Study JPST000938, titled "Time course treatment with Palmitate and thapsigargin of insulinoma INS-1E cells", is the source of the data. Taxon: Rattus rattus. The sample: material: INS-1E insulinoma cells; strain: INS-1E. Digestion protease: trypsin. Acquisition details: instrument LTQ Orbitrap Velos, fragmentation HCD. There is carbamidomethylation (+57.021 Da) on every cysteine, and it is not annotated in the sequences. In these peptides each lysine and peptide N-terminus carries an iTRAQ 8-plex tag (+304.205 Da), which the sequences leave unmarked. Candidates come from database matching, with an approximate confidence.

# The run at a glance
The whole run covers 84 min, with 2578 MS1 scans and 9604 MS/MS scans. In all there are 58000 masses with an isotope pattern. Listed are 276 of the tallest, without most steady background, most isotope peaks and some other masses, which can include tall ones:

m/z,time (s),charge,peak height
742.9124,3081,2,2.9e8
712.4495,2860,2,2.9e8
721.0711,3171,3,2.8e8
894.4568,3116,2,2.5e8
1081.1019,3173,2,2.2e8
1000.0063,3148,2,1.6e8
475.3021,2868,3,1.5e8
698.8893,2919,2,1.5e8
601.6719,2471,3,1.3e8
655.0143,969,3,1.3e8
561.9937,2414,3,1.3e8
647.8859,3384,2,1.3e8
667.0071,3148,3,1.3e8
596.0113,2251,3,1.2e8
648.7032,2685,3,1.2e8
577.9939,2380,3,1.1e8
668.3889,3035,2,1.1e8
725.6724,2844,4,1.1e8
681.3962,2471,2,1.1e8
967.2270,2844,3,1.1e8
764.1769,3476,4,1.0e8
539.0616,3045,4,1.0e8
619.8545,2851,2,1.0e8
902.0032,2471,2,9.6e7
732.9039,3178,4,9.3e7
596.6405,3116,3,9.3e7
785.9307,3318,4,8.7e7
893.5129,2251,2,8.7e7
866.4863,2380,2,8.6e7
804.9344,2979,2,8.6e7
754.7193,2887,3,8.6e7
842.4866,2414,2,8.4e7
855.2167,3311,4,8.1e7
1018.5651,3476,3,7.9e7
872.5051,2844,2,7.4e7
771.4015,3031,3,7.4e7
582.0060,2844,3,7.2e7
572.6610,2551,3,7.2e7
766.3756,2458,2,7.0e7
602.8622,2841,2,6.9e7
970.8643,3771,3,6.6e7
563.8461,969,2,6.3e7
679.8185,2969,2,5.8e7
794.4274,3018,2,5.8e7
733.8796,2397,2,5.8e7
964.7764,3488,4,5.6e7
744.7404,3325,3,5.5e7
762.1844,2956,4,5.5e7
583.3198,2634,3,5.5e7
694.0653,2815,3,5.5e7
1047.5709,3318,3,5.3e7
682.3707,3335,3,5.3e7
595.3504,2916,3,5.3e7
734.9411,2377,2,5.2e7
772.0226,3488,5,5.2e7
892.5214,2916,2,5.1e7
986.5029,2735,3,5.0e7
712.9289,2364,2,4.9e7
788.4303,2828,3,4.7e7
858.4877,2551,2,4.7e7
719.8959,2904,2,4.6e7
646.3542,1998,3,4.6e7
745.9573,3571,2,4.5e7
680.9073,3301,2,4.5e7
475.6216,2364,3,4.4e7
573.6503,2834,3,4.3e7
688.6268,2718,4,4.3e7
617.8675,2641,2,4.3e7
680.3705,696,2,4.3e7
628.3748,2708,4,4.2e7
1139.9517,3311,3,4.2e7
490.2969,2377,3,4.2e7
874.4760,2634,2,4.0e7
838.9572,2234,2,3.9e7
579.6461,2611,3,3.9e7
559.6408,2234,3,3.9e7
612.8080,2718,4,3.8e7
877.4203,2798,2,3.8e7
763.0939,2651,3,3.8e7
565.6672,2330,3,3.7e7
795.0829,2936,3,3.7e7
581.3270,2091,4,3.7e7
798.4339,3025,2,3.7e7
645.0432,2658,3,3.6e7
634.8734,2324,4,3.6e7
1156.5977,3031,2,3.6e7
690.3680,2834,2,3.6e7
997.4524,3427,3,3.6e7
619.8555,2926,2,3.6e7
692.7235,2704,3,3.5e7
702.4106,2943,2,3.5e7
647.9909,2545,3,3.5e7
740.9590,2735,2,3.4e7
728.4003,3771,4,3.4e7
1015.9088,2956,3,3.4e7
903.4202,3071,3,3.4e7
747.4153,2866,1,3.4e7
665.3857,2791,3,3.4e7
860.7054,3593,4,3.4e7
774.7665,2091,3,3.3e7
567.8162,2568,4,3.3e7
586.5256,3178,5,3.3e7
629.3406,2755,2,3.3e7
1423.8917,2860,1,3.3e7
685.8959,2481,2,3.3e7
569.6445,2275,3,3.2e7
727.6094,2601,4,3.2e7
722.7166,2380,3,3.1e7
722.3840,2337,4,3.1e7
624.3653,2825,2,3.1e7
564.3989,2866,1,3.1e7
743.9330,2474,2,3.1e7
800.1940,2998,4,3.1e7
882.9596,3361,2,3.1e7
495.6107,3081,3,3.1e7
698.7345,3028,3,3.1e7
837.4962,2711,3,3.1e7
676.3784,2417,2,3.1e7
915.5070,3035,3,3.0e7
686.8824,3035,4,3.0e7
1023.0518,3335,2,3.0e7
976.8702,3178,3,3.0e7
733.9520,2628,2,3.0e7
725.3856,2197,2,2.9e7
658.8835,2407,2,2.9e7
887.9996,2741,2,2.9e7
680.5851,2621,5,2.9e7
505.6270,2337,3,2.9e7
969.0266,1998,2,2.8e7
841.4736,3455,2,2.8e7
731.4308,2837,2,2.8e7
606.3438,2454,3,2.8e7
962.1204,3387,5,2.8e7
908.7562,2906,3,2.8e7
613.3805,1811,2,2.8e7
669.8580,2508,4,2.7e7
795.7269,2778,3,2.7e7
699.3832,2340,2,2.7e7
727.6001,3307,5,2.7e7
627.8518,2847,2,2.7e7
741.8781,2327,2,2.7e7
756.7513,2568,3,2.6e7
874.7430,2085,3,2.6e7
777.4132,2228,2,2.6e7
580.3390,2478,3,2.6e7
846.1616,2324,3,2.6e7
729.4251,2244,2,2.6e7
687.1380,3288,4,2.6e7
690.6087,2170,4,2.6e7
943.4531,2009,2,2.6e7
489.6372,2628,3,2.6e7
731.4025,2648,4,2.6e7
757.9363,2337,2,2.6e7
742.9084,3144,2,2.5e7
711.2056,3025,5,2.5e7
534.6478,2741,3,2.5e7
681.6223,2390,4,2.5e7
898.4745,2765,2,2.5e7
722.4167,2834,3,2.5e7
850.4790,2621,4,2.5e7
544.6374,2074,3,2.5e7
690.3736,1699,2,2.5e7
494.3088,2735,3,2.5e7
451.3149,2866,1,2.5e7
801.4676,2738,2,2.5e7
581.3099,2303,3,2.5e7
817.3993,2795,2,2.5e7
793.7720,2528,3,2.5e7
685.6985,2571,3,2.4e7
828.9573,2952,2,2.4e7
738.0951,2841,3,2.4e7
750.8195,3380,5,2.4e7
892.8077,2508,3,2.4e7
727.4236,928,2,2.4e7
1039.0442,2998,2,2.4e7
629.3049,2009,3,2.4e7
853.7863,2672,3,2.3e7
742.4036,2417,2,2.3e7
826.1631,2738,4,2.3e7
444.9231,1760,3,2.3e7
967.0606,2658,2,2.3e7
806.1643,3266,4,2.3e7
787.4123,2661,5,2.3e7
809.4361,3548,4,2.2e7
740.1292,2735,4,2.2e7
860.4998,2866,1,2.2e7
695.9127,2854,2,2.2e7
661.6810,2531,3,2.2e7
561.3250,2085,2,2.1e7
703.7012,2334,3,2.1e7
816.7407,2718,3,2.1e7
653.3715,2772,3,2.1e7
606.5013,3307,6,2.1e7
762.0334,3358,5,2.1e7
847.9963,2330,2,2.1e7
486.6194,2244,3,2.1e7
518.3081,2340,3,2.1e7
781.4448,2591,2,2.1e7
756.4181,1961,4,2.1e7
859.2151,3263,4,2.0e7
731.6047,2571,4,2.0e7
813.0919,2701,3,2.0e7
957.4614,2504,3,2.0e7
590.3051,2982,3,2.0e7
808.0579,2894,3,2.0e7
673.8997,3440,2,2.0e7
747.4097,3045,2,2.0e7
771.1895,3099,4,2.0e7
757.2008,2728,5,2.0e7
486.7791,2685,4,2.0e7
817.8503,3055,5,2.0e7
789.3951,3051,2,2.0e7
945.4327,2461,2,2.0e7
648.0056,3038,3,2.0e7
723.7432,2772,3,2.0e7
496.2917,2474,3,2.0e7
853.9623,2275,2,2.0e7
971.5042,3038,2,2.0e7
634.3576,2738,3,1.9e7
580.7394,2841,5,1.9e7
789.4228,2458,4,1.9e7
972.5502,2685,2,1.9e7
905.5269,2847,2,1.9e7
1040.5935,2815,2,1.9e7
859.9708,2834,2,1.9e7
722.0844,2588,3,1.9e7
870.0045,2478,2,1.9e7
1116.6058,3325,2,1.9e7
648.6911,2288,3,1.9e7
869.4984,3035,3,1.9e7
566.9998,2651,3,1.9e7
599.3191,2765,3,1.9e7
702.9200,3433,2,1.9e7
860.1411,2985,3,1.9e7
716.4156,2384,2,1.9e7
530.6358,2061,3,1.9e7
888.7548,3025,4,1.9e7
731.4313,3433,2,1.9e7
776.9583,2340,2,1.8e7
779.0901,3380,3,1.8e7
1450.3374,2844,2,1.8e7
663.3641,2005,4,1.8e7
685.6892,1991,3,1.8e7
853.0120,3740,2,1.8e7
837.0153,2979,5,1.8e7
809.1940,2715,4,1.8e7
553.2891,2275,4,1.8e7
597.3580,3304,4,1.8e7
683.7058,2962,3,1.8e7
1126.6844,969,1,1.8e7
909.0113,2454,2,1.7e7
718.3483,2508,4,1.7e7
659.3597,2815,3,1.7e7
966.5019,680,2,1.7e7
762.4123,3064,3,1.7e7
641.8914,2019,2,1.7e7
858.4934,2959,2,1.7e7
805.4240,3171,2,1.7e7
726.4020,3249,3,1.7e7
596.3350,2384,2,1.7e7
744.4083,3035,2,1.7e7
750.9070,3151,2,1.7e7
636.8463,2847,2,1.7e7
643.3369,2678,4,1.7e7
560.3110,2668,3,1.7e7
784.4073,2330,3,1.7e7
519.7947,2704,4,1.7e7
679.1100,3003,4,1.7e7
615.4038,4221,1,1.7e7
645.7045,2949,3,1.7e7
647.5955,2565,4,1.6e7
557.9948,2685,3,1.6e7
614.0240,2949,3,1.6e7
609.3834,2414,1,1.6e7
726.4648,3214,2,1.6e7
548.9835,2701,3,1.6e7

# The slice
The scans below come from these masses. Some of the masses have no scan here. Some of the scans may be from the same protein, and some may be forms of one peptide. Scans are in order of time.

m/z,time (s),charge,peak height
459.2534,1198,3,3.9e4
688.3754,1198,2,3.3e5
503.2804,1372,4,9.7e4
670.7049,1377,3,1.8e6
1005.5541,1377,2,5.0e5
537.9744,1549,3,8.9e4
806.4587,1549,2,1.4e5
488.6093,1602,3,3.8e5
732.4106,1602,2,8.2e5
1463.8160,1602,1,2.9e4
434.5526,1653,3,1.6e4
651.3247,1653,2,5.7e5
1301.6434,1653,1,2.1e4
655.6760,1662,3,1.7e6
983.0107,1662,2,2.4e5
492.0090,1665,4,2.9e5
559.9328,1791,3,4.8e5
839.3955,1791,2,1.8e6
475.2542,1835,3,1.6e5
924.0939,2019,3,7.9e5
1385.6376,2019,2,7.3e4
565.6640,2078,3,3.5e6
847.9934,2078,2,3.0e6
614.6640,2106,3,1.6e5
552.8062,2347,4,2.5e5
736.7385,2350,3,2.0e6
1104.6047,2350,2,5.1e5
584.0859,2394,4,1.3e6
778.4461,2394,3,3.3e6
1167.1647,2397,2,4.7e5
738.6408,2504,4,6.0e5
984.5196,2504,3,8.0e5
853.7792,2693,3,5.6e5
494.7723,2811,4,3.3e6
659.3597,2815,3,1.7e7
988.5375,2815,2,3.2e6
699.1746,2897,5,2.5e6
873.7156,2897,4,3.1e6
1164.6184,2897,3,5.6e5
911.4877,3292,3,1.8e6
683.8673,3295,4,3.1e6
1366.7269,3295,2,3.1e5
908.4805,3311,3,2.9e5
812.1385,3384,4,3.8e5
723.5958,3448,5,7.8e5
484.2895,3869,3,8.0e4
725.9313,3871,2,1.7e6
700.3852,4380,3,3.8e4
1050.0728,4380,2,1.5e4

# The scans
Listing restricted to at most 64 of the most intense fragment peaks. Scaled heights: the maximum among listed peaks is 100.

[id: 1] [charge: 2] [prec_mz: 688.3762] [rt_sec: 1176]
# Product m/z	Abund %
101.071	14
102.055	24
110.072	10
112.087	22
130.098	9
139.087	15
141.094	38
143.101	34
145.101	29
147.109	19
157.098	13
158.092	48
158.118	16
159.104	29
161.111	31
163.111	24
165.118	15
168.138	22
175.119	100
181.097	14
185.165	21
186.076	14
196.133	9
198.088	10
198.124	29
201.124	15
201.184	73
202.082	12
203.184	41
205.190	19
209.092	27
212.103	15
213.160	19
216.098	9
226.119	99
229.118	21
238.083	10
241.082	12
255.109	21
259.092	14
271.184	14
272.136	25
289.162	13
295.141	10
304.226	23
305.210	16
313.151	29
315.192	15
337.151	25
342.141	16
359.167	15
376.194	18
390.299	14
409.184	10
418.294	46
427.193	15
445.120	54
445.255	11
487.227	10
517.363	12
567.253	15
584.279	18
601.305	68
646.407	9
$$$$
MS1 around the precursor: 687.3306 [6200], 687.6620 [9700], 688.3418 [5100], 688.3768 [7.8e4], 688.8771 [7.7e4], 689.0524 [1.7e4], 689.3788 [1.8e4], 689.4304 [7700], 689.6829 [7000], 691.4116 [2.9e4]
Putative peptide: IVEEPQSNR
How sure: 99%
Also possible: none in contention
Protein: Serine/threonine-protein kinase OSR1 (Oxsr1, A0A8I5ZNK2, Rattus norvegicus)
Annotated peaks: 175.119 y1 +R | 289.162 y2 +N | 376.194 y3 +S | 601.305 y5 +PQ | 418.294 b1 +I | 517.363 b2 +V | 646.407 b3 +E | 158.092 y1-NH3 | 272.136 y2-NH3 | 359.167 y3-NH3 | 487.227 y4-NH3 | 584.279 y5-NH3 | 390.299 a1 | 295.141 internal PQS-H2O | 313.151 internal PQS | 427.193 internal PQSN | 101.071 immonium Q | 102.055 immonium E | 112.087 immonium R-NH3 | 305.210 tag ion

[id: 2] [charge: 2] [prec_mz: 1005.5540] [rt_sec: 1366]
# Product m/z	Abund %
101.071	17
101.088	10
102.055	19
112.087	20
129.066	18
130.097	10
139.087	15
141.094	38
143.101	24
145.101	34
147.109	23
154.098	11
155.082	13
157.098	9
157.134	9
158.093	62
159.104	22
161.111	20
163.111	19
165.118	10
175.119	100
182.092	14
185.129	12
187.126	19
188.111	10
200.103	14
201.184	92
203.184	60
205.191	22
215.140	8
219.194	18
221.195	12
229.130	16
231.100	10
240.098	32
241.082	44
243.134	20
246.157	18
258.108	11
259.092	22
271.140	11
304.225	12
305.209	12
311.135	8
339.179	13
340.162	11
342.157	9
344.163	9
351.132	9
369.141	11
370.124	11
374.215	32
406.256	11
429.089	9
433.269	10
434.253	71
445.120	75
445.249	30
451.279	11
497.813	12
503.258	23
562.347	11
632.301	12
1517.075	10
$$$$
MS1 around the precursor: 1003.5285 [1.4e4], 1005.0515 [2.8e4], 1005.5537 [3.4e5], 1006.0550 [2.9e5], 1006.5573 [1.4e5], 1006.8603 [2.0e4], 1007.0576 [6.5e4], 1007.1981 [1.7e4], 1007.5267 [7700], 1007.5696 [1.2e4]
Putative peptide: EKQAALEEEQAR
How sure: 99%
Also possible: none in contention
Protein: Phosphatidylinositol-binding clathrin assembly protein (Picalm, O55012, Rattus norvegicus)
Annotated peaks: 175.119 y1 +R | 246.157 y2 +A | 374.215 y3 +Q | 503.258 y4 +E | 632.301 y5 +E | 434.253 b1 +E | 158.093 y1-NH3 | 229.130 y2-NH3 | 406.256 a1 | 271.140 internal QAA | 101.071 immonium Q | 102.055 immonium E | 112.087 immonium R-NH3 | 305.209 tag ion

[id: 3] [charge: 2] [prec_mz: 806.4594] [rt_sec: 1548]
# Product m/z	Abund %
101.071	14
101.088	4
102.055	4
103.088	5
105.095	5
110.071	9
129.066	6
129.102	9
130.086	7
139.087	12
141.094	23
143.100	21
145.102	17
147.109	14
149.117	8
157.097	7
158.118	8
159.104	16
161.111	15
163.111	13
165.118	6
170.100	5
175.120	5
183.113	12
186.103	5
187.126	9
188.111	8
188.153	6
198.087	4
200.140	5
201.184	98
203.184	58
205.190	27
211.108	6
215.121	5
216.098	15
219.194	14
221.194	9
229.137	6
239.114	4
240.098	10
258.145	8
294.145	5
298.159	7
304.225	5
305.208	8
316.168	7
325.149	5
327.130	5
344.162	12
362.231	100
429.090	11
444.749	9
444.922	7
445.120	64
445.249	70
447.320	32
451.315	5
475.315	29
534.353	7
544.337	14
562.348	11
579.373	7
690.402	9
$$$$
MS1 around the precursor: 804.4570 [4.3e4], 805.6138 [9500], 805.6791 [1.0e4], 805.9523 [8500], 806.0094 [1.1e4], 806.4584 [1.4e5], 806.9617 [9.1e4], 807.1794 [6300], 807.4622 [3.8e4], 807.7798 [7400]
Putative peptide: GLSQQVDEK
How sure: 99%
Also possible: none in contention
Protein: Dystonin (Dst, A0A8I5ZQD4, Rattus norvegicus)
Annotated peaks: 451.315 y1 +K | 362.231 b1 +G | 475.315 b2 +L | 562.348 b3 +S | 690.402 b4 +Q | 544.337 b3-H2O | 447.320 a2 | 534.353 a3 | 101.071 immonium Q | 102.055 immonium E | 305.208 tag ion

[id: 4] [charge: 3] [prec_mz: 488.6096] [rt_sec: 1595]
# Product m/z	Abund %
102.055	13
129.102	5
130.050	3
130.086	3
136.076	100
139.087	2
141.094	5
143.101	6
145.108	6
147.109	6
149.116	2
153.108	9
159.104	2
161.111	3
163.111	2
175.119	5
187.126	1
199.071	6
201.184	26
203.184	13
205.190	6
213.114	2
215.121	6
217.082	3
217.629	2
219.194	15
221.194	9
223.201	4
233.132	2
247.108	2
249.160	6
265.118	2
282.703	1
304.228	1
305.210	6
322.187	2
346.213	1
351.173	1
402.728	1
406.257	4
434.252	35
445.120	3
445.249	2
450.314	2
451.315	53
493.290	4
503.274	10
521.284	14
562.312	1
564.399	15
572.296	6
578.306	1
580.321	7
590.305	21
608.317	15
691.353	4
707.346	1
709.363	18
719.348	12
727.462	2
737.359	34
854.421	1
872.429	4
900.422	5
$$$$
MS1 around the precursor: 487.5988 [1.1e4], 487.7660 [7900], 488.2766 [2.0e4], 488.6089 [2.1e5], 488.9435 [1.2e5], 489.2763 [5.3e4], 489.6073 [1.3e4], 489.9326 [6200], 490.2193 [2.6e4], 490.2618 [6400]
Putative peptide: ESSEYLK
How sure: 99%
Also possible: none in contention
Protein: Clustered mitochondria protein homolog (Cluh, A0A0U1RRV5, Rattus norvegicus)
Annotated peaks: 451.315 y1 +K | 564.399 y2 +L | 282.703 y2²⁺ | 727.462 y3 +Y | 434.252 b1 +E | 521.284 b2 +S | 608.317 b3 +S | 737.359 b4 +E | 900.422 b5 +Y | 503.274 b2-H2O | 590.305 b3-H2O | 719.348 b4-H2O | 406.257 a1 | 493.290 a2 | 580.321 a3 | 709.363 a4 | 872.429 a5 | 199.071 internal SE-H2O | 217.082 internal SE | 102.055 immonium E | 136.076 immonium Y | 305.210 tag ion

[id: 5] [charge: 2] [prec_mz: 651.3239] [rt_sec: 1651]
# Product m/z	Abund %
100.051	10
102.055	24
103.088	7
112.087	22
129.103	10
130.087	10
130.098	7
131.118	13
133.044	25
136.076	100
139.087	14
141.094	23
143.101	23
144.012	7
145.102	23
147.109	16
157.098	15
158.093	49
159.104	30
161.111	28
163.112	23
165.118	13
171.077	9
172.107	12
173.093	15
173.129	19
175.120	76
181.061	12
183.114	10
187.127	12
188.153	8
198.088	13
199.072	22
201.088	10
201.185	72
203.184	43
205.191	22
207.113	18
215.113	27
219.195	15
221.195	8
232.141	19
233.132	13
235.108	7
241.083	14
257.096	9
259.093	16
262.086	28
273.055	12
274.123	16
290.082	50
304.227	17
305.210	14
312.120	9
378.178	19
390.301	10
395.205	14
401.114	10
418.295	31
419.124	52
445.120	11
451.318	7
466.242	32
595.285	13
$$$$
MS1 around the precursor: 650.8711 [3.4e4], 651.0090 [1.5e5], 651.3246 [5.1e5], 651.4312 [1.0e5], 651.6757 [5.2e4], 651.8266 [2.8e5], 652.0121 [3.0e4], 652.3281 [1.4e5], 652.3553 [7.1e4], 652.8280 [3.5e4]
Putative peptide: ICEEAYGR
How sure: 99%
Also possible: none in contention
Protein: 2-oxoglutarate dehydrogenase-like, mitochondrial (Ogdhl, D3ZQD3, Rattus norvegicus)
Annotated peaks: 175.120 y1 +R | 232.141 y2 +G | 395.205 y3 +Y | 466.242 y4 +A | 595.285 y5 +E | 418.295 b1 +I | 158.093 y1-NH3 | 215.113 y2-NH3 | 378.178 y3-NH3 | 390.301 a1 | 401.114 internal CEE-H2O | 419.124 internal CEE | 102.055 immonium E | 112.087 immonium R-NH3 | 133.044 immonium C(cam) | 136.076 immonium Y | 305.210 tag ion

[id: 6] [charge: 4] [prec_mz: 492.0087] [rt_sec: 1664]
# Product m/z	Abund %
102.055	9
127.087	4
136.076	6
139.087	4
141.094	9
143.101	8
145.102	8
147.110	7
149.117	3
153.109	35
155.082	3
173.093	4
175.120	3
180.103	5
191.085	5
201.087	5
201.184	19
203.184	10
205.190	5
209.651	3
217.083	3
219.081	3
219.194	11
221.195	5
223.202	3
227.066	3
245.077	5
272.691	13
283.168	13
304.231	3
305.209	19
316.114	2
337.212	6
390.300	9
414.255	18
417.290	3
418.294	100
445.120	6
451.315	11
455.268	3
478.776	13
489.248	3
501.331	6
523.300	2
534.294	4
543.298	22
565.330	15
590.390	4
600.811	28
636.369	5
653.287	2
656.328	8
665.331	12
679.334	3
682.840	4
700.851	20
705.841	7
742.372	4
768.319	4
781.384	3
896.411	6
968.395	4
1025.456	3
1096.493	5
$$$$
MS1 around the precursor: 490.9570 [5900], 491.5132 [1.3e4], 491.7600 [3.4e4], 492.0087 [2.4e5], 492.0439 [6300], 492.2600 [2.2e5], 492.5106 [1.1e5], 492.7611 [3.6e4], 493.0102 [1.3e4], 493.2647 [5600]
Putative peptide: LM(+15.99)AEDEEGYRK
How sure: 99%
Also possible: none in contention
Protein: SWI/SNF-related matrix-associated actin-dependent regulator of chromatin a2 (Smarca2, Q6DUH4, Rattus norvegicus)
Annotated peaks: 451.315 y1 +K | 414.255 y4²⁺ +GYR | 478.776 y5²⁺ +E | 543.298 y6²⁺ +E | 600.811 y7²⁺ +D | 665.331 y8²⁺ +E | 700.851 y9²⁺ +A | 418.294 b1 +L | 565.330 b2 +M(+15.99) | 636.369 b3 +A | 590.390 y2-NH3 | 534.294 y6-H2O²⁺ | 656.328 y8-H2O²⁺ | 501.331 b2-CH4SO | 390.300 a1 | 173.093 internal AE-CO | 191.085 internal M(+15.99)A-CO | 201.087 internal AE | 217.083 internal ED-CO | 219.081 internal M(+15.99)A | 227.066 internal ED-H2O | 245.077 internal ED | 316.114 internal AED | 102.055 immonium E | 136.076 immonium Y | 305.209 tag ion

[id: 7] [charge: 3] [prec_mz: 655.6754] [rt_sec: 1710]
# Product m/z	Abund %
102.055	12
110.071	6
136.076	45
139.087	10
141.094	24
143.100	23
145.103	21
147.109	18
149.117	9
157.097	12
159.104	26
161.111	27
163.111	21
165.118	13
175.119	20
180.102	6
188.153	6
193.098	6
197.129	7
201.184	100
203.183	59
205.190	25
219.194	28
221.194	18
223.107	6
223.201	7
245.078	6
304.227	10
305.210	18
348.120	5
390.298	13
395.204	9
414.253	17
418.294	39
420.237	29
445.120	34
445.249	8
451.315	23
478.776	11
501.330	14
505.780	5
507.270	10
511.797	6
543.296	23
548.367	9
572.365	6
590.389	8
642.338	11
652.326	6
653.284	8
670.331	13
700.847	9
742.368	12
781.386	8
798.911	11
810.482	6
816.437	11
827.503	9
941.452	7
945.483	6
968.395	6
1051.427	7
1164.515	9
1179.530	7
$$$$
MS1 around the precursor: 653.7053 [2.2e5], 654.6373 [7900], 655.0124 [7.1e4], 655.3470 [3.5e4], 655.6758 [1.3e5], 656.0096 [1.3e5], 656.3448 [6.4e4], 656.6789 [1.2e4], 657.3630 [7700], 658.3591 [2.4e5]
Same neutral mass as scan 6, in a different charge state. Shared peaks include that scan's b1, y1, y4²⁺, y5²⁺, y6²⁺ and y9²⁺.
Putative peptide: LM(+15.99)AEDEEGYRK
How sure: 99%
Also possible: none in contention
Protein: SWI/SNF-related matrix-associated actin-dependent regulator of chromatin a2 (Smarca2, Q6DUH4, Rattus norvegicus)
Annotated peaks: 451.315 y1 +K | 827.503 y4 +GYR | 414.253 y4²⁺ | 478.776 y5²⁺ +E | 543.296 y6²⁺ +E | 700.847 y9²⁺ +AED | 418.294 b1 +L | 590.389 y2-NH3 | 501.330 b2-CH4SO | 572.365 b3-CH4SO | 816.437 b5-CH4SO | 945.483 b6-CH4SO | 390.298 a1 | 348.120 internal M(+15.99)AE | 102.055 immonium E | 136.076 immonium Y | 305.210 tag ion

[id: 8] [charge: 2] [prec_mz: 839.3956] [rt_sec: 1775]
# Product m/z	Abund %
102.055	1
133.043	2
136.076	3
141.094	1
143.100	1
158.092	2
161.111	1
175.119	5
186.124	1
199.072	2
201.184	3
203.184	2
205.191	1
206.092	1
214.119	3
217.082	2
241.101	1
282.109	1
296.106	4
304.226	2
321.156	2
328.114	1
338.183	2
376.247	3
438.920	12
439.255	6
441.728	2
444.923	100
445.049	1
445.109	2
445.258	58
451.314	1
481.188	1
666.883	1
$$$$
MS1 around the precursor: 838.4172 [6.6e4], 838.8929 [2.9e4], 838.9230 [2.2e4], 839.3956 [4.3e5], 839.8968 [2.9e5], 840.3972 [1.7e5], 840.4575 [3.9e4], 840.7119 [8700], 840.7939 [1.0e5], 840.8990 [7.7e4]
Putative peptide: AM(+15.99)ESEVNVCYR
How sure: 90%
Also possible: none in contention
Protein: THO complex subunit 5 homolog (Thoc5, Q68FX7, Rattus norvegicus)
Annotated peaks: 175.119 y1 +R | 338.183 y2 +Y | 376.247 b1 +A | 158.092 y1-NH3 | 321.156 y2-NH3 | 481.188 y3-NH3 | 102.055 immonium E | 133.043 immonium C(cam) | 136.076 immonium Y

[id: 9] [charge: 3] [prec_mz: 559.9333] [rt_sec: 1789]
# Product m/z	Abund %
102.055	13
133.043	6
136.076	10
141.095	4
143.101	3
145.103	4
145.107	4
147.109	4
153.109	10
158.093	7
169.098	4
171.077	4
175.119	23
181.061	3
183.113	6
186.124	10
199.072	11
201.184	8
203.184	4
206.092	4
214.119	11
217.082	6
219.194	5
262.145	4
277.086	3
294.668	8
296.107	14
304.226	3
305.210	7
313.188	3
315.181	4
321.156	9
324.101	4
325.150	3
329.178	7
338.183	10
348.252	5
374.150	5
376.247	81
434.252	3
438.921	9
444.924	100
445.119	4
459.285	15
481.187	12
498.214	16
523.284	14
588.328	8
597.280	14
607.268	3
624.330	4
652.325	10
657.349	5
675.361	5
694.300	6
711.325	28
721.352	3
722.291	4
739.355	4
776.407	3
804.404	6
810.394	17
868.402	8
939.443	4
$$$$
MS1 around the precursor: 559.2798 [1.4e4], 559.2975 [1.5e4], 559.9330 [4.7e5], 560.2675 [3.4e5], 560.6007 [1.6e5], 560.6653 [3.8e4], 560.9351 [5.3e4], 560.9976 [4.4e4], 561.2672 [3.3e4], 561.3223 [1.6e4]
The same neutral mass as scan 8, in a different charge state and at about the same time. Recurring here: scan 8's b1, y1 and y2.
Putative peptide: AM(+15.99)ESEVNVCYR
How sure: 99%
Also possible: none in contention
Protein: THO complex subunit 5 homolog (Thoc5, Q68FX7, Rattus norvegicus)
Annotated peaks: 175.119 y1 +R | 338.183 y2 +Y | 498.214 y3 +C | 597.280 y4 +V | 711.325 y5 +N | 810.394 y6 +V | 939.443 y7 +E | 376.247 b1 +A | 523.284 b2 +M(+15.99) | 652.325 b3 +E | 739.355 b4 +S | 868.402 b5 +E | 158.093 y1-NH3 | 321.156 y2-NH3 | 481.187 y3-NH3 | 694.300 y5-NH3 | 459.285 b2-CH4SO | 588.328 b3-CH4SO | 675.361 b4-CH4SO | 721.352 b4-H2O | 804.404 b5-CH4SO | 348.252 a1 | 624.330 a3 | 186.124 internal VN-CO | 199.072 internal ES-H2O | 214.119 internal VN | 217.082 internal ES | 277.086 internal M(+15.99)E | 296.107 internal CY-CO | 313.188 internal VNV | 324.101 internal CY | 374.150 internal NVC | 102.055 immonium E | 133.043 immonium C(cam) | 136.076 immonium Y | 305.210 tag ion

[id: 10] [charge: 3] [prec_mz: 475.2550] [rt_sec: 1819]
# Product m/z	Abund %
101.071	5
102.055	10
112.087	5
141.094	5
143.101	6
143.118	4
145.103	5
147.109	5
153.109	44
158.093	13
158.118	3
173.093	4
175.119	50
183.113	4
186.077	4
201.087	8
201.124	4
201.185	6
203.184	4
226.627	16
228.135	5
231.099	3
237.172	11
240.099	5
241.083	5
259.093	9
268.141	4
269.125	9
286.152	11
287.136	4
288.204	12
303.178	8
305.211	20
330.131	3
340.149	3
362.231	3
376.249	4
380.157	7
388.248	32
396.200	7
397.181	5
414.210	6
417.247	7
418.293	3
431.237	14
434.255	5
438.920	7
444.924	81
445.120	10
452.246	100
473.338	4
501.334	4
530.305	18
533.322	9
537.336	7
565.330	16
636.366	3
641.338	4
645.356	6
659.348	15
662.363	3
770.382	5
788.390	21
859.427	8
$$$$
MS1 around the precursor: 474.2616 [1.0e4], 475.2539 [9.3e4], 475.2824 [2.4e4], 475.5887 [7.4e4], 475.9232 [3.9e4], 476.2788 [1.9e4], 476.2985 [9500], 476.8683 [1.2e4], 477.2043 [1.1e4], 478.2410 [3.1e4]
Putative peptide: M(+15.99)IAEEVQQR
How sure: 99%
Also possible: none in contention
Protein: L-2-hydroxyglutarate dehydrogenase, mitochondrial (L2hgdh, D3ZVS2, Rattus norvegicus)
Annotated peaks: 175.119 y1 +R | 303.178 y2 +Q | 431.237 y3 +Q | 530.305 y4 +V | 659.348 y5 +E | 788.390 y6 +E | 859.427 y7 +A | 452.246 b1 +M(+15.99) | 565.330 b2 +I | 636.366 b3 +A | 158.093 y1-NH3 | 286.152 y2-NH3 | 414.210 y3-NH3 | 641.338 y5-H2O | 770.382 y6-H2O | 501.334 b2-CH4SO | 537.336 a2 | 173.093 internal AE-CO | 201.087 internal AE | 228.135 internal VQ | 231.099 internal EE-CO | 241.083 internal EE-H2O | 259.093 internal EE | 330.131 internal AEE | 101.071 immonium Q | 102.055 immonium E | 112.087 immonium R-NH3 | 305.211 tag ion

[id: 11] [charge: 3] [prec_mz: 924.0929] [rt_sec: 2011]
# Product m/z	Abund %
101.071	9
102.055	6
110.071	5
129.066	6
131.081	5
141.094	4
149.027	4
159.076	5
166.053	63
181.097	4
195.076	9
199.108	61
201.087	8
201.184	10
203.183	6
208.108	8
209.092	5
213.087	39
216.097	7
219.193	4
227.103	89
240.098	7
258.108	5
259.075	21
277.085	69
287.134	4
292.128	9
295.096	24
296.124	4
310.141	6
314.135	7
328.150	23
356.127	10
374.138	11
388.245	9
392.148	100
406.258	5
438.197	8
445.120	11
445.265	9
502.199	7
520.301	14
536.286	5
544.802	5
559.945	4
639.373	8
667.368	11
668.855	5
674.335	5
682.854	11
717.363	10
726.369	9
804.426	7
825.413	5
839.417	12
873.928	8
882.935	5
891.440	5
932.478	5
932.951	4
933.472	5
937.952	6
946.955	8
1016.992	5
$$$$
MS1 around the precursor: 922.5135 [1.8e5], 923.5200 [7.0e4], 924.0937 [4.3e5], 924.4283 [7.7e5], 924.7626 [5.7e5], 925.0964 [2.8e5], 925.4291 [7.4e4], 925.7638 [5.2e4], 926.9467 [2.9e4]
Putative peptide: TNFHQRFESPESQASAEQPEM(+15.99)
How sure: 99%
Also possible: none in contention
Protein: Vacuolar protein sorting-associated protein 26A (Vps26a, Q6AY86, Rattus norvegicus)
Annotated peaks: 166.053 y1 +M(+15.99) | 295.096 y2 +E | 392.148 y3 +P | 406.258 b1 +T | 520.301 b2 +N | 667.368 b3 +F | 804.426 b4 +H | 932.478 b5 +Q | 544.802 b6²⁺ +R | 682.854 b8²⁺ +FE | 726.369 b9²⁺ +S | 839.417 b11²⁺ +PE | 882.935 b12²⁺ +S | 946.955 b13²⁺ +Q | 277.085 y2-H2O | 328.150 y3-CH4SO | 374.138 y3-H2O | 502.199 y4-H2O | 536.286 b6-NH3²⁺ | 674.335 b8-NH3²⁺ | 717.363 b9-H2O²⁺ | 873.928 b12-H2O²⁺ | 937.952 b13-H2O²⁺ | 1016.992 b15-H2O²⁺ | 639.373 a3 | 131.081 internal AS-CO | 159.076 internal AS | 199.108 internal PE-CO | 201.087 internal AE | 209.092 internal PE-H2O | 216.097 internal SQ | 227.103 internal PE | 240.098 internal EQ-H2O | 258.108 internal EQ | 287.134 internal SQA | 296.124 internal ESP-H2O | 314.135 internal ESP | 101.071 immonium Q | 102.055 immonium E | 110.071 immonium H | 933.472 b5 iso1

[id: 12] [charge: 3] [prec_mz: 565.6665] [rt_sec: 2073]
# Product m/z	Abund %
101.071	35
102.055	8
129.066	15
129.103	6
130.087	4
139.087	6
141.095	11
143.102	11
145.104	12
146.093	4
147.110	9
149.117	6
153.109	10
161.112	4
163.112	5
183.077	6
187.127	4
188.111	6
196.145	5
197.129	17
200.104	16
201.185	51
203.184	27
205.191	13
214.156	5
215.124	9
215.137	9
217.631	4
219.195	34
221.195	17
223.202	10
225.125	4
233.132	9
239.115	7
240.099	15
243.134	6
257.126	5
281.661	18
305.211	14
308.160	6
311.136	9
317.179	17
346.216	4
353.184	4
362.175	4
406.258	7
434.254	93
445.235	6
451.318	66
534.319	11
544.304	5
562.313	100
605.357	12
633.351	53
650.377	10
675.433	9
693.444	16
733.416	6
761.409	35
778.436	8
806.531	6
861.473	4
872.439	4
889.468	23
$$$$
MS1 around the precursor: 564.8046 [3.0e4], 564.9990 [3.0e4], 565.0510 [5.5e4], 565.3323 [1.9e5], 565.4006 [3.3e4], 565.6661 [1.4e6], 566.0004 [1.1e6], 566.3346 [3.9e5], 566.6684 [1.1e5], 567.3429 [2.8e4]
Putative peptide: EQAQQIELK
How sure: 99%
Also possible: none in contention
Protein: Presequence protease, mitochondrial (Pitrm1, A0A0G2K6D5, Rattus norvegicus)
Annotated peaks: 451.318 y1 +K | 693.444 y3 +EL | 806.531 y4 +I | 434.254 b1 +E | 562.313 b2 +Q | 633.351 b3 +A | 761.409 b4 +Q | 889.468 b5 +Q | 675.433 y3-H2O | 544.304 b2-H2O | 872.439 b5-NH3 | 406.258 a1 | 534.319 a2 | 605.357 a3 | 733.416 a4 | 861.473 a5 | 200.104 internal QA | 215.137 internal IE-CO | 225.125 internal IE-H2O | 243.134 internal IE | 257.126 internal QQ | 101.071 immonium Q | 102.055 immonium E | 305.211 tag ion

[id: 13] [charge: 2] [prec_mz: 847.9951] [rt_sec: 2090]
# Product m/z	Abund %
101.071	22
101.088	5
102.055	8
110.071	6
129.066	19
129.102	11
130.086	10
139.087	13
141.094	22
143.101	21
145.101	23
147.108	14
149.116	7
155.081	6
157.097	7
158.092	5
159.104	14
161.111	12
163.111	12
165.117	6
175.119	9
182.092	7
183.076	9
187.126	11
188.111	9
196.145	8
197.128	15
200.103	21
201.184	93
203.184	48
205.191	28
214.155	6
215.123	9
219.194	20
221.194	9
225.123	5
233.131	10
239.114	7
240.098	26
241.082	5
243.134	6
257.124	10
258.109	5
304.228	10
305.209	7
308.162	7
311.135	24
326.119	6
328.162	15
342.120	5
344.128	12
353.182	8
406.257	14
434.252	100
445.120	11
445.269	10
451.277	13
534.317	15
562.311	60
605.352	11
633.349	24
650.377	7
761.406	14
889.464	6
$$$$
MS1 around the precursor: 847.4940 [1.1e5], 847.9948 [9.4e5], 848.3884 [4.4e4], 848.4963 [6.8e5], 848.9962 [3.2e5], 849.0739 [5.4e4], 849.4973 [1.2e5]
Same neutral mass as scan 12, at another charge and at about the same time. Shared peaks include that scan's b1, b2, b3, b4 and b5.
Putative peptide: EQAQQIELK
How sure: 99%
Also possible: none in contention
Protein: Presequence protease, mitochondrial (Pitrm1, A0A0G2K6D5, Rattus norvegicus)
Annotated peaks: 434.252 b1 +E | 562.311 b2 +Q | 633.349 b3 +A | 761.406 b4 +Q | 889.464 b5 +Q | 406.257 a1 | 534.317 a2 | 605.352 a3 | 328.162 internal QAQ | 101.071 immonium Q | 102.055 immonium E | 305.209 tag ion

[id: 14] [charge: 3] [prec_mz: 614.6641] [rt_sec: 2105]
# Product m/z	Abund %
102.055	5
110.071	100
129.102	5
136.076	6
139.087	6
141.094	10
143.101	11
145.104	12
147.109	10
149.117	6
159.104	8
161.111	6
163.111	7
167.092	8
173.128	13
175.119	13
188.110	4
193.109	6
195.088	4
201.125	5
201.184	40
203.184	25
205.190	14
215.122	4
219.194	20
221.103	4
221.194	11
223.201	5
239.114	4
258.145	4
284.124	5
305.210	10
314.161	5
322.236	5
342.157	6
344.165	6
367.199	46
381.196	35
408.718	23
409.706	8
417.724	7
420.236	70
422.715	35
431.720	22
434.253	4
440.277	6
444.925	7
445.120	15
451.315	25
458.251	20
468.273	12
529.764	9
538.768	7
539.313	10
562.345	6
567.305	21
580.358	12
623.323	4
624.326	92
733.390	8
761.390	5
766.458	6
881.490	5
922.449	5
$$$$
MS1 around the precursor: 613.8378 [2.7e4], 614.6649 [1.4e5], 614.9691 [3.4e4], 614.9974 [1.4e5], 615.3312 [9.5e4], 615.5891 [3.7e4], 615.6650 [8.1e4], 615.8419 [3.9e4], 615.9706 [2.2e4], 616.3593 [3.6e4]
Putative peptide: DFGHTVDSVEK
How sure: 99%
Also possible: none in contention
Protein: Spectrin beta chain (LOC314251, A6HCB4, Rattus norvegicus)
Annotated peaks: 451.315 y1 +K | 580.358 y2 +E | 766.458 y4 +SV | 881.490 y5 +D | 420.236 b1 +D | 567.305 b2 +F | 624.326 b3 +G | 761.390 b4 +H | 381.196 b4²⁺ | 431.720 b5²⁺ +T | 538.768 b7²⁺ +VD | 562.345 y2-H2O | 422.715 b5-H2O²⁺ | 529.764 b7-H2O²⁺ | 539.313 a2 | 733.390 a4 | 167.092 internal GH-CO | 173.128 internal TV-CO | 195.088 internal GH | 201.125 internal TV | 221.103 internal HT-H2O | 239.114 internal HT | 342.157 internal FGH | 102.055 immonium E | 110.071 immonium H | 305.210 tag ion

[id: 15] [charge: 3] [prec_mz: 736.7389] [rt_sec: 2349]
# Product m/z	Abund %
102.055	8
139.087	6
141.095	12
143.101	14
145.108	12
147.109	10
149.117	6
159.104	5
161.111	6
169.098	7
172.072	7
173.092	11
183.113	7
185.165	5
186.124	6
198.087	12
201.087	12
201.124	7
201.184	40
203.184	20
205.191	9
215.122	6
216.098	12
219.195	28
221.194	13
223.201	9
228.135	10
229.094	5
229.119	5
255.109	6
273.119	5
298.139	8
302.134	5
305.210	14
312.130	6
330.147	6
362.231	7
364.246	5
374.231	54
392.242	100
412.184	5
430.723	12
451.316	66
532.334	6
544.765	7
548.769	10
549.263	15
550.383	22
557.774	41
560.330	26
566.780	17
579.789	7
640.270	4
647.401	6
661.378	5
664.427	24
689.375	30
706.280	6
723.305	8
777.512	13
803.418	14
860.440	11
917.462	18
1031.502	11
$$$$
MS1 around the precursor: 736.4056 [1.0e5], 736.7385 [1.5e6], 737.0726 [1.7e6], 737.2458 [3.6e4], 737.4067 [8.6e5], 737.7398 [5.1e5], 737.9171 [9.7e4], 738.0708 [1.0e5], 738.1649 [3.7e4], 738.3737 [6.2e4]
Putative peptide: SPAENGGNTAEVLNVK
How sure: 99%
Also possible: none in contention
Protein: Myosin light chain kinase, smooth muscle (Mylk, D3ZFU9, Rattus norvegicus)
Annotated peaks: 451.316 y1 +K | 550.383 y2 +V | 664.427 y3 +N | 777.512 y4 +L | 392.242 b1 +S | 560.330 b3 +PA | 689.375 b4 +E | 803.418 b5 +N | 860.440 b6 +G | 917.462 b7 +G | 1031.502 b8 +N | 647.401 y3-NH3 | 364.246 a1 | 532.334 a3 | 661.378 a4 | 229.094 internal NGG | 255.109 internal GNT-H2O | 273.119 internal GNT | 298.139 internal PAE | 302.134 internal TAE | 412.184 internal PAEN | 102.055 immonium E | 305.210 tag ion

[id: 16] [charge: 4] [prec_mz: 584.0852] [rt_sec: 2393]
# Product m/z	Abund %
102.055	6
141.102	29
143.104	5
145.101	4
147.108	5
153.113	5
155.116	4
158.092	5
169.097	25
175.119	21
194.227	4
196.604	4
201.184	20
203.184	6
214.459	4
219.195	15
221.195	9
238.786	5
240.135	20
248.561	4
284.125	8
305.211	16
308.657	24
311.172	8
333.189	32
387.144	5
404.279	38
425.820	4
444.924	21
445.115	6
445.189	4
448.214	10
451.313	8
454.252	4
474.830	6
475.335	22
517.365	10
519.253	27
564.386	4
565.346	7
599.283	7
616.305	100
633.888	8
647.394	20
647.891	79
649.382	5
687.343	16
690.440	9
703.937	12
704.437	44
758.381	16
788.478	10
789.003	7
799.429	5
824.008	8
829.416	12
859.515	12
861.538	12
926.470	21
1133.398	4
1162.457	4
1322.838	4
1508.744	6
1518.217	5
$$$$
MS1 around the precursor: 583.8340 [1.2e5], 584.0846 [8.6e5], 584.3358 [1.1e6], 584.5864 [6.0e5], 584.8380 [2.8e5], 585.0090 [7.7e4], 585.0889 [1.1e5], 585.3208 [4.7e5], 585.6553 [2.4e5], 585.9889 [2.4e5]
Putative peptide: VIKTDELPAAAPADSAR
How sure: 99%
Also possible: none in contention
Protein: Clustered mitochondria protein homolog (Cluh, A0A0U1RRV5, Rattus norvegicus)
Annotated peaks: 175.119 y1 +R | 333.189 y3 +SA | 448.214 y4 +D | 519.253 y5 +A | 616.305 y6 +P | 308.657 y6²⁺ | 687.343 y7 +A | 758.381 y8 +A | 829.416 y9 +A | 926.470 y10 +P | 404.279 b1 +V | 517.365 b2 +I | 475.335 b3²⁺ +K | 647.891 b6²⁺ +TDE | 704.437 b7²⁺ +L | 788.478 b9²⁺ +PA | 824.008 b10²⁺ +A | 859.515 b11²⁺ +A | 158.092 y1-NH3 | 599.283 y6-NH3 | 141.102 internal PA-CO | 169.097 internal PA | 240.135 internal PAA | 284.125 internal PAD | 311.172 internal PAAA | 649.382 internal KTD | 102.055 immonium E | 305.211 tag ion

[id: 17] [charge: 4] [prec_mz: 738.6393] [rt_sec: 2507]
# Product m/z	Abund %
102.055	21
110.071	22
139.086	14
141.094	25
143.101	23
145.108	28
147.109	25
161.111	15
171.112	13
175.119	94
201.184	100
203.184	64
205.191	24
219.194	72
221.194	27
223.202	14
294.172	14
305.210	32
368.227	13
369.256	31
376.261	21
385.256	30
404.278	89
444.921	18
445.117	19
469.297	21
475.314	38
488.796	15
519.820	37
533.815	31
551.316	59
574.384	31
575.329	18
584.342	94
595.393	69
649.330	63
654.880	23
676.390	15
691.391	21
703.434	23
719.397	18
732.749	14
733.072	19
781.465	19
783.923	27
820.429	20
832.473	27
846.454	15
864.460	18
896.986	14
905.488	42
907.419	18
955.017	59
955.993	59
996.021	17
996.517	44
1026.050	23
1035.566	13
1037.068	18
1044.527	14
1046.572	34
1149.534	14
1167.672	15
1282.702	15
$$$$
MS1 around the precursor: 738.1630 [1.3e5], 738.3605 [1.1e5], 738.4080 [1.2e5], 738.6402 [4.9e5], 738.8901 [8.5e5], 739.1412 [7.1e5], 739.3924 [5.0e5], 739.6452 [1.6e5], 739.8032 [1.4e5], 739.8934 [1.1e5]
Putative peptide: AQTATSPPTADRDAALNGQGEPIPLR
How sure: 90%
Also possible: none in contention
Protein: Bridge-like lipid transfer protein family member 3A (Bltp3a, A0A8I5ZTR4, Rattus norvegicus)
Annotated peaks: 175.119 y1 +R | 385.256 y3 +PL | 595.393 y5 +PI | 781.465 y7 +GE | 896.986 y17²⁺ | 996.021 y19²⁺ +PT | 1044.527 y20²⁺ +P | 376.261 b1 +A | 676.390 b4 +QTA | 864.460 b6 +TS | 368.227 y3-NH3 | 1035.566 y20-H2O²⁺ | 846.454 b6-H2O | 102.055 immonium E | 305.210 tag ion

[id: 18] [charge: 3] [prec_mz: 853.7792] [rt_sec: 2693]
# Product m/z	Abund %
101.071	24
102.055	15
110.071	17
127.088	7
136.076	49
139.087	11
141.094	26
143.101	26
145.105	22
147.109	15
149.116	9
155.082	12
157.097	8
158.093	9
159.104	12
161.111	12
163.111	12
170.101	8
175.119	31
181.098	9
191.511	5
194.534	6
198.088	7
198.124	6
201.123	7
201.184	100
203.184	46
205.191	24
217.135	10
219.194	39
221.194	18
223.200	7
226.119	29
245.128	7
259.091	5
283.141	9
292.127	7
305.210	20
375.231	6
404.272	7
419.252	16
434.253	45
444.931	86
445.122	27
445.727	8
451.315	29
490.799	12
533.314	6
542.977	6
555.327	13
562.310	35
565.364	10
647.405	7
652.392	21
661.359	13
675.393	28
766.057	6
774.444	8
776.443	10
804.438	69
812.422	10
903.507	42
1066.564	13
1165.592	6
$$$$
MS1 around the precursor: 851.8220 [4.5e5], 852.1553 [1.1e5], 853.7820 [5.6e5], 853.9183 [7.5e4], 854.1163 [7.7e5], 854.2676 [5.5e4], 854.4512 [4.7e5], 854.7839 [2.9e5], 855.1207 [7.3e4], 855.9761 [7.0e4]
Putative peptide: EQLEVYQSLGPQACSNK
How sure: 99%
Also possible: none in contention
Protein: Dystonin (Dst, A0A8I5ZQD4, Rattus norvegicus)
Annotated peaks: 451.315 y1 +K | 565.364 y2 +N | 652.392 y3 +S | 812.422 y4 +C | 1165.592 y8 | 434.253 b1 +E | 562.310 b2 +Q | 675.393 b3 +L | 804.438 b4 +E | 903.507 b5 +V | 1066.564 b6 +Y | 647.405 a3 | 776.443 a4 | 283.141 internal GPQ | 101.071 immonium Q | 102.055 immonium E | 136.076 immonium Y | 305.210 tag ion

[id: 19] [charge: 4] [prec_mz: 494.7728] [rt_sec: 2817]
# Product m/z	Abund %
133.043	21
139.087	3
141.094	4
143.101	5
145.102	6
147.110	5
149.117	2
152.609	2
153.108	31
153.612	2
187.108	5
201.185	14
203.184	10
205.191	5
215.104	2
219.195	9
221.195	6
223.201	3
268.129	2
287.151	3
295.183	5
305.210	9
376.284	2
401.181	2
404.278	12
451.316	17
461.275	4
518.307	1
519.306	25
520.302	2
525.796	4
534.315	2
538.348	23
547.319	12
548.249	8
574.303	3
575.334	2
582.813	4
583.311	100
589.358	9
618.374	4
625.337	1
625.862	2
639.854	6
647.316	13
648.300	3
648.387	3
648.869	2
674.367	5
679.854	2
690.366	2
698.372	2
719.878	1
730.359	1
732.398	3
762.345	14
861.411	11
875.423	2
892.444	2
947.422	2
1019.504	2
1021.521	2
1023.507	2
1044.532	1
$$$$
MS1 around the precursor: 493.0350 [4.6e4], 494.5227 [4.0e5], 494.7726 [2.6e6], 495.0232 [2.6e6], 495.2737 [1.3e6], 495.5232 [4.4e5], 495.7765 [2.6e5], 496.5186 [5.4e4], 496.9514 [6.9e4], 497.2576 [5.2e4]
Putative peptide: VDVFREDLCSK
How sure: 99%
Also possible: none in contention
Protein: Proteasome activator complex subunit 1 (Psme1, Q63797, Rattus norvegicus)
Annotated peaks: 451.316 y1 +K | 538.348 y2 +S | 698.372 y3 +C | 679.854 y8²⁺ | 404.278 b1 +V | 519.306 b2 +D | 618.374 b3 +V | 461.275 b5²⁺ +FR | 525.796 b6²⁺ +E | 583.311 b7²⁺ +D | 639.854 b8²⁺ +L | 574.303 b7-H2O²⁺ | 376.284 a1 | 187.108 internal DV-CO | 215.104 internal DV | 401.181 internal RED | 548.249 internal FRED | 133.043 immonium C(cam) | 305.210 tag ion | 520.302 b2 iso1

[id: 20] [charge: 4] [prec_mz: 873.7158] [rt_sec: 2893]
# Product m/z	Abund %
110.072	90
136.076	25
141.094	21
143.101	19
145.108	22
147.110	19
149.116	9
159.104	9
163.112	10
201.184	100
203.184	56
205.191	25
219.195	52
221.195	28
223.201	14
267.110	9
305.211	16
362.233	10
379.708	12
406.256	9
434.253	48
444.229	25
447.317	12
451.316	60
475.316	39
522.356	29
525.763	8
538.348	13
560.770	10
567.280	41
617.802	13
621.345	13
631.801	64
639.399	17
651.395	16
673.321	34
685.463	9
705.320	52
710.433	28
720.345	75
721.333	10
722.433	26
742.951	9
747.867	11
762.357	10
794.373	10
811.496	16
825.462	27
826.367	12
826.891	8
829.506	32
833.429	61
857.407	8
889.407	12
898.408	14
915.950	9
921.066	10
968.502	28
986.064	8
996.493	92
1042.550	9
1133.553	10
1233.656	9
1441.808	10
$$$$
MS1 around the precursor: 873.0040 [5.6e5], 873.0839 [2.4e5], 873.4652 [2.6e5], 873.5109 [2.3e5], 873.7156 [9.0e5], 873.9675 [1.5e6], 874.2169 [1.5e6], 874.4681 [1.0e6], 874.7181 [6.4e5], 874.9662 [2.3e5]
Putative peptide: EGNDLYHEM(+15.99)IESGVINLKDATSK
How sure: 99%
Also possible: none in contention
Protein: ATP synthase F(1) complex catalytic subunit beta, mitochondrial (Atp5f1b, P10719, Rattus norvegicus)
Annotated peaks: 451.316 y1 +K | 538.348 y2 +S | 639.399 y3 +T | 710.433 y4 +A | 825.462 y5 +D | 742.951 y8²⁺ +NLK | 434.253 b1 +E | 720.345 b4 +GND | 833.429 b5 +L | 996.493 b6 +Y | 1133.553 b7 +H | 567.280 b7²⁺ | 631.801 b8²⁺ +E | 705.320 b9²⁺ +M(+15.99) | 898.408 b13²⁺ | 889.407 b13-H2O²⁺ | 406.256 a1 | 968.502 a6 | 267.110 internal HE | 110.072 immonium H | 136.076 immonium Y | 305.211 tag ion

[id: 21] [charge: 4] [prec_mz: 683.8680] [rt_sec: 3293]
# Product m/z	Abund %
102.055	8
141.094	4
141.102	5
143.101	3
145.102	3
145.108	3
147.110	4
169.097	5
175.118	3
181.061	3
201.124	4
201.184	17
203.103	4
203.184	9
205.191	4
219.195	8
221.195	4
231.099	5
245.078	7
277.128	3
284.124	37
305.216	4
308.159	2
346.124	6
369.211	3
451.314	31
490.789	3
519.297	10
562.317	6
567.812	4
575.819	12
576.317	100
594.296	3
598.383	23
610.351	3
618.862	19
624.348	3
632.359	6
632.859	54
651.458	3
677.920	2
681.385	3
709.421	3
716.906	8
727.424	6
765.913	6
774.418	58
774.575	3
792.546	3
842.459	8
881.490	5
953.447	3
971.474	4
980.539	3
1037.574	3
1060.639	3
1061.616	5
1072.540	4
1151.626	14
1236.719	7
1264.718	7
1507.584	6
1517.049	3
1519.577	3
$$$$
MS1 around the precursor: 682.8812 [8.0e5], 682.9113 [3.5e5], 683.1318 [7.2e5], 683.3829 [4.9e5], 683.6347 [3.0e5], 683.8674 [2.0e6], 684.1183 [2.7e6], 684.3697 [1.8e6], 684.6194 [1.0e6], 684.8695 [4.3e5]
Putative peptide: CRLFVGNLPADITEDEFK
How sure: 99%
Also possible: none in contention
Protein: Splicing factor proline and glutamine rich (Sfpq, A0ABZ3NND6, Rattus norvegicus)
Annotated peaks: 451.314 y1 +K | 598.383 y2 +F | 727.424 y3 +E | 842.459 y4 +D | 971.474 y5 +E | 1072.540 y6 +T | 881.490 b4 | 980.539 b5 +V | 490.789 b5²⁺ | 1037.574 b6 +G | 519.297 b6²⁺ | 1151.626 b7 +N | 576.317 b7²⁺ | 1264.718 b8 +L | 632.859 b8²⁺ | 681.385 b9²⁺ +P | 716.906 b10²⁺ +A | 774.418 b11²⁺ +D | 709.421 y3-H2O | 567.812 b7-NH3²⁺ | 624.348 b8-NH3²⁺ | 765.913 b11-NH3²⁺ | 1236.719 a8 | 141.102 internal PA-CO | 169.097 internal PA | 203.103 internal TE-CO | 231.099 internal TE | 245.078 internal ED | 284.124 internal PAD | 346.124 internal TED | 102.055 immonium E | 305.216 tag ion

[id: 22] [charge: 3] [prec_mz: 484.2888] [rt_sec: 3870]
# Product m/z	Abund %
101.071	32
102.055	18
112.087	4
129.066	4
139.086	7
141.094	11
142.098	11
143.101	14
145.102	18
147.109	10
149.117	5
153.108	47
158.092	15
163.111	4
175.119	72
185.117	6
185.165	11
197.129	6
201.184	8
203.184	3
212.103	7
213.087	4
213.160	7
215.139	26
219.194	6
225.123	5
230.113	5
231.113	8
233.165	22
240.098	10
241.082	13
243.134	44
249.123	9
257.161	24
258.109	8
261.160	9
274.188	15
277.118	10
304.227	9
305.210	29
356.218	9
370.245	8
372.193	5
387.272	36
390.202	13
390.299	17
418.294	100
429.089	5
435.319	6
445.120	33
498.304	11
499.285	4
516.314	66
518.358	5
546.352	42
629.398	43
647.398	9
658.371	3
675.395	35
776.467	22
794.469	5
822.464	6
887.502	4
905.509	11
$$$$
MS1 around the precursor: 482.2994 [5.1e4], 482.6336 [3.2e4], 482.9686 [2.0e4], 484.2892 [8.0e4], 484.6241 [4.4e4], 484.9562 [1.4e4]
Putative peptide: IQEFIELVR
How sure: 99%
Also possible: none in contention
Protein: E3 ubiquitin-protein transferase MAEA (Maea, Q5RKJ1, Rattus norvegicus)
Annotated peaks: 175.119 y1 +R | 274.188 y2 +V | 387.272 y3 +L | 516.314 y4 +E | 629.398 y5 +I | 776.467 y6 +F | 905.509 y7 +E | 418.294 b1 +I | 546.352 b2 +Q | 675.395 b3 +E | 822.464 b4 +F | 158.092 y1-NH3 | 257.161 y2-NH3 | 370.245 y3-NH3 | 498.304 y4-H2O | 499.285 y4-NH3 | 887.502 y7-H2O | 658.371 b3-NH3 | 390.299 a1 | 518.358 a2 | 647.398 a3 | 794.469 a4 | 185.165 internal LV-CO | 213.160 internal LV | 215.139 internal IE-CO | 225.123 internal IE-H2O | 230.113 internal QE-CO | 233.165 internal FI-CO | 240.098 internal QE-H2O | 243.134 internal IE | 249.123 internal EF-CO | 258.109 internal QE | 261.160 internal FI | 277.118 internal EF | 356.218 internal IEL | 372.193 internal EFI-H2O | 390.202 internal EFI | 101.071 immonium Q | 102.055 immonium E | 112.087 immonium R-NH3 | 305.210 tag ion

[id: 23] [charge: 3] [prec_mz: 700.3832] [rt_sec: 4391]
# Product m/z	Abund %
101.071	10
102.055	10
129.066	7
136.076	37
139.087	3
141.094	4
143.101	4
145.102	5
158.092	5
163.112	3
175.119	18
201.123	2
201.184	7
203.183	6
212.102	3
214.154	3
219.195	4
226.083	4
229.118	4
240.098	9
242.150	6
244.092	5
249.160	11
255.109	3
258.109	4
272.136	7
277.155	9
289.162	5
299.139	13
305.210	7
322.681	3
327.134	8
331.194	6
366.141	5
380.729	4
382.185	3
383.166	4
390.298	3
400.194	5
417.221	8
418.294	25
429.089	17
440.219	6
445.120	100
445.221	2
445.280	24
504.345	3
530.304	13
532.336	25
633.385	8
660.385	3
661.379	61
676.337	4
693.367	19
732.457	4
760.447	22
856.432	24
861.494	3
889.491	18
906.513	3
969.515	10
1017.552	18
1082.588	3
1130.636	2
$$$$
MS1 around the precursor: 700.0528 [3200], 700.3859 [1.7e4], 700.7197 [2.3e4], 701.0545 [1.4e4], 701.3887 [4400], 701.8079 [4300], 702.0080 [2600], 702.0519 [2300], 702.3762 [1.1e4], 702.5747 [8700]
Putative peptide: LNEVEQLLYYLQNR
How sure: 99%
Also possible: none in contention
Protein: Kinesin-associated protein 3 (Kifap3, A0A0G2K0P1, Rattus norvegicus)
Annotated peaks: 175.119 y1 +R | 289.162 y2 +N | 417.221 y3 +Q | 530.304 y4 +L | 693.367 y5 +Y | 856.432 y6 +Y | 969.515 y7 +L | 418.294 b1 +L | 532.336 b2 +N | 661.379 b3 +E | 760.447 b4 +V | 889.491 b5 +E | 1017.552 b6 +Q | 1130.636 b7 +L | 158.092 y1-NH3 | 272.136 y2-NH3 | 400.194 y3-NH3 | 676.337 y5-NH3 | 390.298 a1 | 504.345 a2 | 633.385 a3 | 732.457 a4 | 861.494 a5 | 201.123 internal EV-CO | 214.154 internal QL-CO | 226.083 internal NE-H2O | 229.118 internal EV | 240.098 internal EQ-H2O | 242.150 internal QL | 244.092 internal NE | 249.160 internal LY-CO | 258.109 internal EQ | 277.155 internal LY | 299.139 internal YY-CO | 327.134 internal YY | 440.219 internal LYY | 101.071 immonium Q | 102.055 immonium E | 136.076 immonium Y | 305.210 tag ion

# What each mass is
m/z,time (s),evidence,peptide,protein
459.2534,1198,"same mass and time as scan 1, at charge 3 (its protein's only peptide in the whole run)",IVEEPQSNR,Oxsr1 (rests on one peptide)
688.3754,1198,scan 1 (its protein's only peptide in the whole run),IVEEPQSNR,Oxsr1 (rests on one peptide)
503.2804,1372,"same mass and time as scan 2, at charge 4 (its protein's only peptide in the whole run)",EKQAALEEEQAR,Picalm (rests on one peptide)
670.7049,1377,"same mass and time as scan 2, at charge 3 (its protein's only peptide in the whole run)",EKQAALEEEQAR,Picalm (rests on one peptide)
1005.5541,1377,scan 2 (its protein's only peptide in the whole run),EKQAALEEEQAR,Picalm (rests on one peptide)
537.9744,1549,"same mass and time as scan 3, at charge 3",GLSQQVDEK,Dst
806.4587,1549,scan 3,GLSQQVDEK,Dst
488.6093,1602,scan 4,ESSEYLK,Cluh
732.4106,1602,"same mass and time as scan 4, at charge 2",ESSEYLK,Cluh
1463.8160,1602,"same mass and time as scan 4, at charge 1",ESSEYLK,Cluh
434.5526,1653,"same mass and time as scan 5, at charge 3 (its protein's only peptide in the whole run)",ICEEAYGR,Ogdhl (rests on one peptide)
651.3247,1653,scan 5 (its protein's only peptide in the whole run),ICEEAYGR,Ogdhl (rests on one peptide)
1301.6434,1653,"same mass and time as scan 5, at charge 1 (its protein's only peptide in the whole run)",ICEEAYGR,Ogdhl (rests on one peptide)
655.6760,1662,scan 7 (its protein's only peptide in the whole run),LM(+15.99)AEDEEGYRK,Smarca2 (rests on one peptide)
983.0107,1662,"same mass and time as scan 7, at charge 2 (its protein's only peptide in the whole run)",LM(+15.99)AEDEEGYRK,Smarca2 (rests on one peptide)
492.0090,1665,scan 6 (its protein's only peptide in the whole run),LM(+15.99)AEDEEGYRK,Smarca2 (rests on one peptide)
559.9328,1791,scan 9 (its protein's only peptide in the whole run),AM(+15.99)ESEVNVCYR,Thoc5 (rests on one peptide)
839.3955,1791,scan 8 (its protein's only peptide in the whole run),AM(+15.99)ESEVNVCYR,Thoc5 (rests on one peptide)
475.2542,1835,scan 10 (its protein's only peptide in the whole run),M(+15.99)IAEEVQQR,L2hgdh (rests on one peptide)
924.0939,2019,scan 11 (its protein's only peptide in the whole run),TNFHQRFESPESQASAEQPEM(+15.99),Vps26a (rests on one peptide)
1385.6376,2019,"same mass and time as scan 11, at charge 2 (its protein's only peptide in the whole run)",TNFHQRFESPESQASAEQPEM(+15.99),Vps26a (rests on one peptide)
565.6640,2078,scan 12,EQAQQIELK,Pitrm1
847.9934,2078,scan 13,EQAQQIELK,Pitrm1
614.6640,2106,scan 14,DFGHTVDSVEK,Spectrin beta chain (A6HCB4)
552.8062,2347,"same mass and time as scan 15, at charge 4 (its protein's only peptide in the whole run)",SPAENGGNTAEVLNVK,Mylk (rests on one peptide)
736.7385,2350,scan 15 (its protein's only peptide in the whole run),SPAENGGNTAEVLNVK,Mylk (rests on one peptide)
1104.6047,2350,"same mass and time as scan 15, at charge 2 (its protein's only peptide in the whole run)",SPAENGGNTAEVLNVK,Mylk (rests on one peptide)
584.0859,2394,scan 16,VIKTDELPAAAPADSAR,Cluh
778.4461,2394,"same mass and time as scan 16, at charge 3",VIKTDELPAAAPADSAR,Cluh
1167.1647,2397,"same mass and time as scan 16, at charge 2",VIKTDELPAAAPADSAR,Cluh
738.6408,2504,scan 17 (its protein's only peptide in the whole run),AQTATSPPTADRDAALNGQGEPIPLR,Bltp3a (rests on one peptide)
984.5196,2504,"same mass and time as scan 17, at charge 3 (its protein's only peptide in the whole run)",AQTATSPPTADRDAALNGQGEPIPLR,Bltp3a (rests on one peptide)
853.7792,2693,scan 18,EQLEVYQSLGPQACSNK,Dst
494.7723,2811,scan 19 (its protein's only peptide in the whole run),VDVFREDLCSK,Psme1 (rests on one peptide)
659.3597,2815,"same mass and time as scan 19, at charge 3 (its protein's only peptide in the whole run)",VDVFREDLCSK,Psme1 (rests on one peptide)
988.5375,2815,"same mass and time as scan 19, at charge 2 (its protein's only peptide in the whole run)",VDVFREDLCSK,Psme1 (rests on one peptide)
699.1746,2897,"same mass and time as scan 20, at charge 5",EGNDLYHEM(+15.99)IESGVINLKDATSK,Atp5f1b
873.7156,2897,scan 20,EGNDLYHEM(+15.99)IESGVINLKDATSK,Atp5f1b
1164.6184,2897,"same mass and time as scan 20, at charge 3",EGNDLYHEM(+15.99)IESGVINLKDATSK,Atp5f1b
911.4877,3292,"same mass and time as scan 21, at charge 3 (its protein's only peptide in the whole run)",CRLFVGNLPADITEDEFK,Sfpq (rests on one peptide)
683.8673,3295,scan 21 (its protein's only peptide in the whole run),CRLFVGNLPADITEDEFK,Sfpq (rests on one peptide)
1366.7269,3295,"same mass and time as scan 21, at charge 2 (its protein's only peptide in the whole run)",CRLFVGNLPADITEDEFK,Sfpq (rests on one peptide)
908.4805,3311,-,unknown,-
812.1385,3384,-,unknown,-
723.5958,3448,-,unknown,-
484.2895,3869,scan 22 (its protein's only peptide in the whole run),IQEFIELVR,Maea (rests on one peptide)
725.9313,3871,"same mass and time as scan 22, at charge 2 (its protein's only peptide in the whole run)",IQEFIELVR,Maea (rests on one peptide)
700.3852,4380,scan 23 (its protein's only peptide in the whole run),LNEVEQLLYYLQNR,Kifap3 (rests on one peptide)
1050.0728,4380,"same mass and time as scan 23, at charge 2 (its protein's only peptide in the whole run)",LNEVEQLLYYLQNR,Kifap3 (rests on one peptide)

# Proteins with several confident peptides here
- Scans 3 and 18: 2 peptides of Dystonin (Dst, A0A8I5ZQD4, Rattus norvegicus). These scans cover residues 5176-5192 and 5247-5255 of its 7701 residues.
- Scans 4 and 16: 2 peptides of Clustered mitochondria protein homolog (Cluh, A0A0U1RRV5, Rattus norvegicus). These scans cover residues 2-18 and 1229-1235 of its 1349 residues.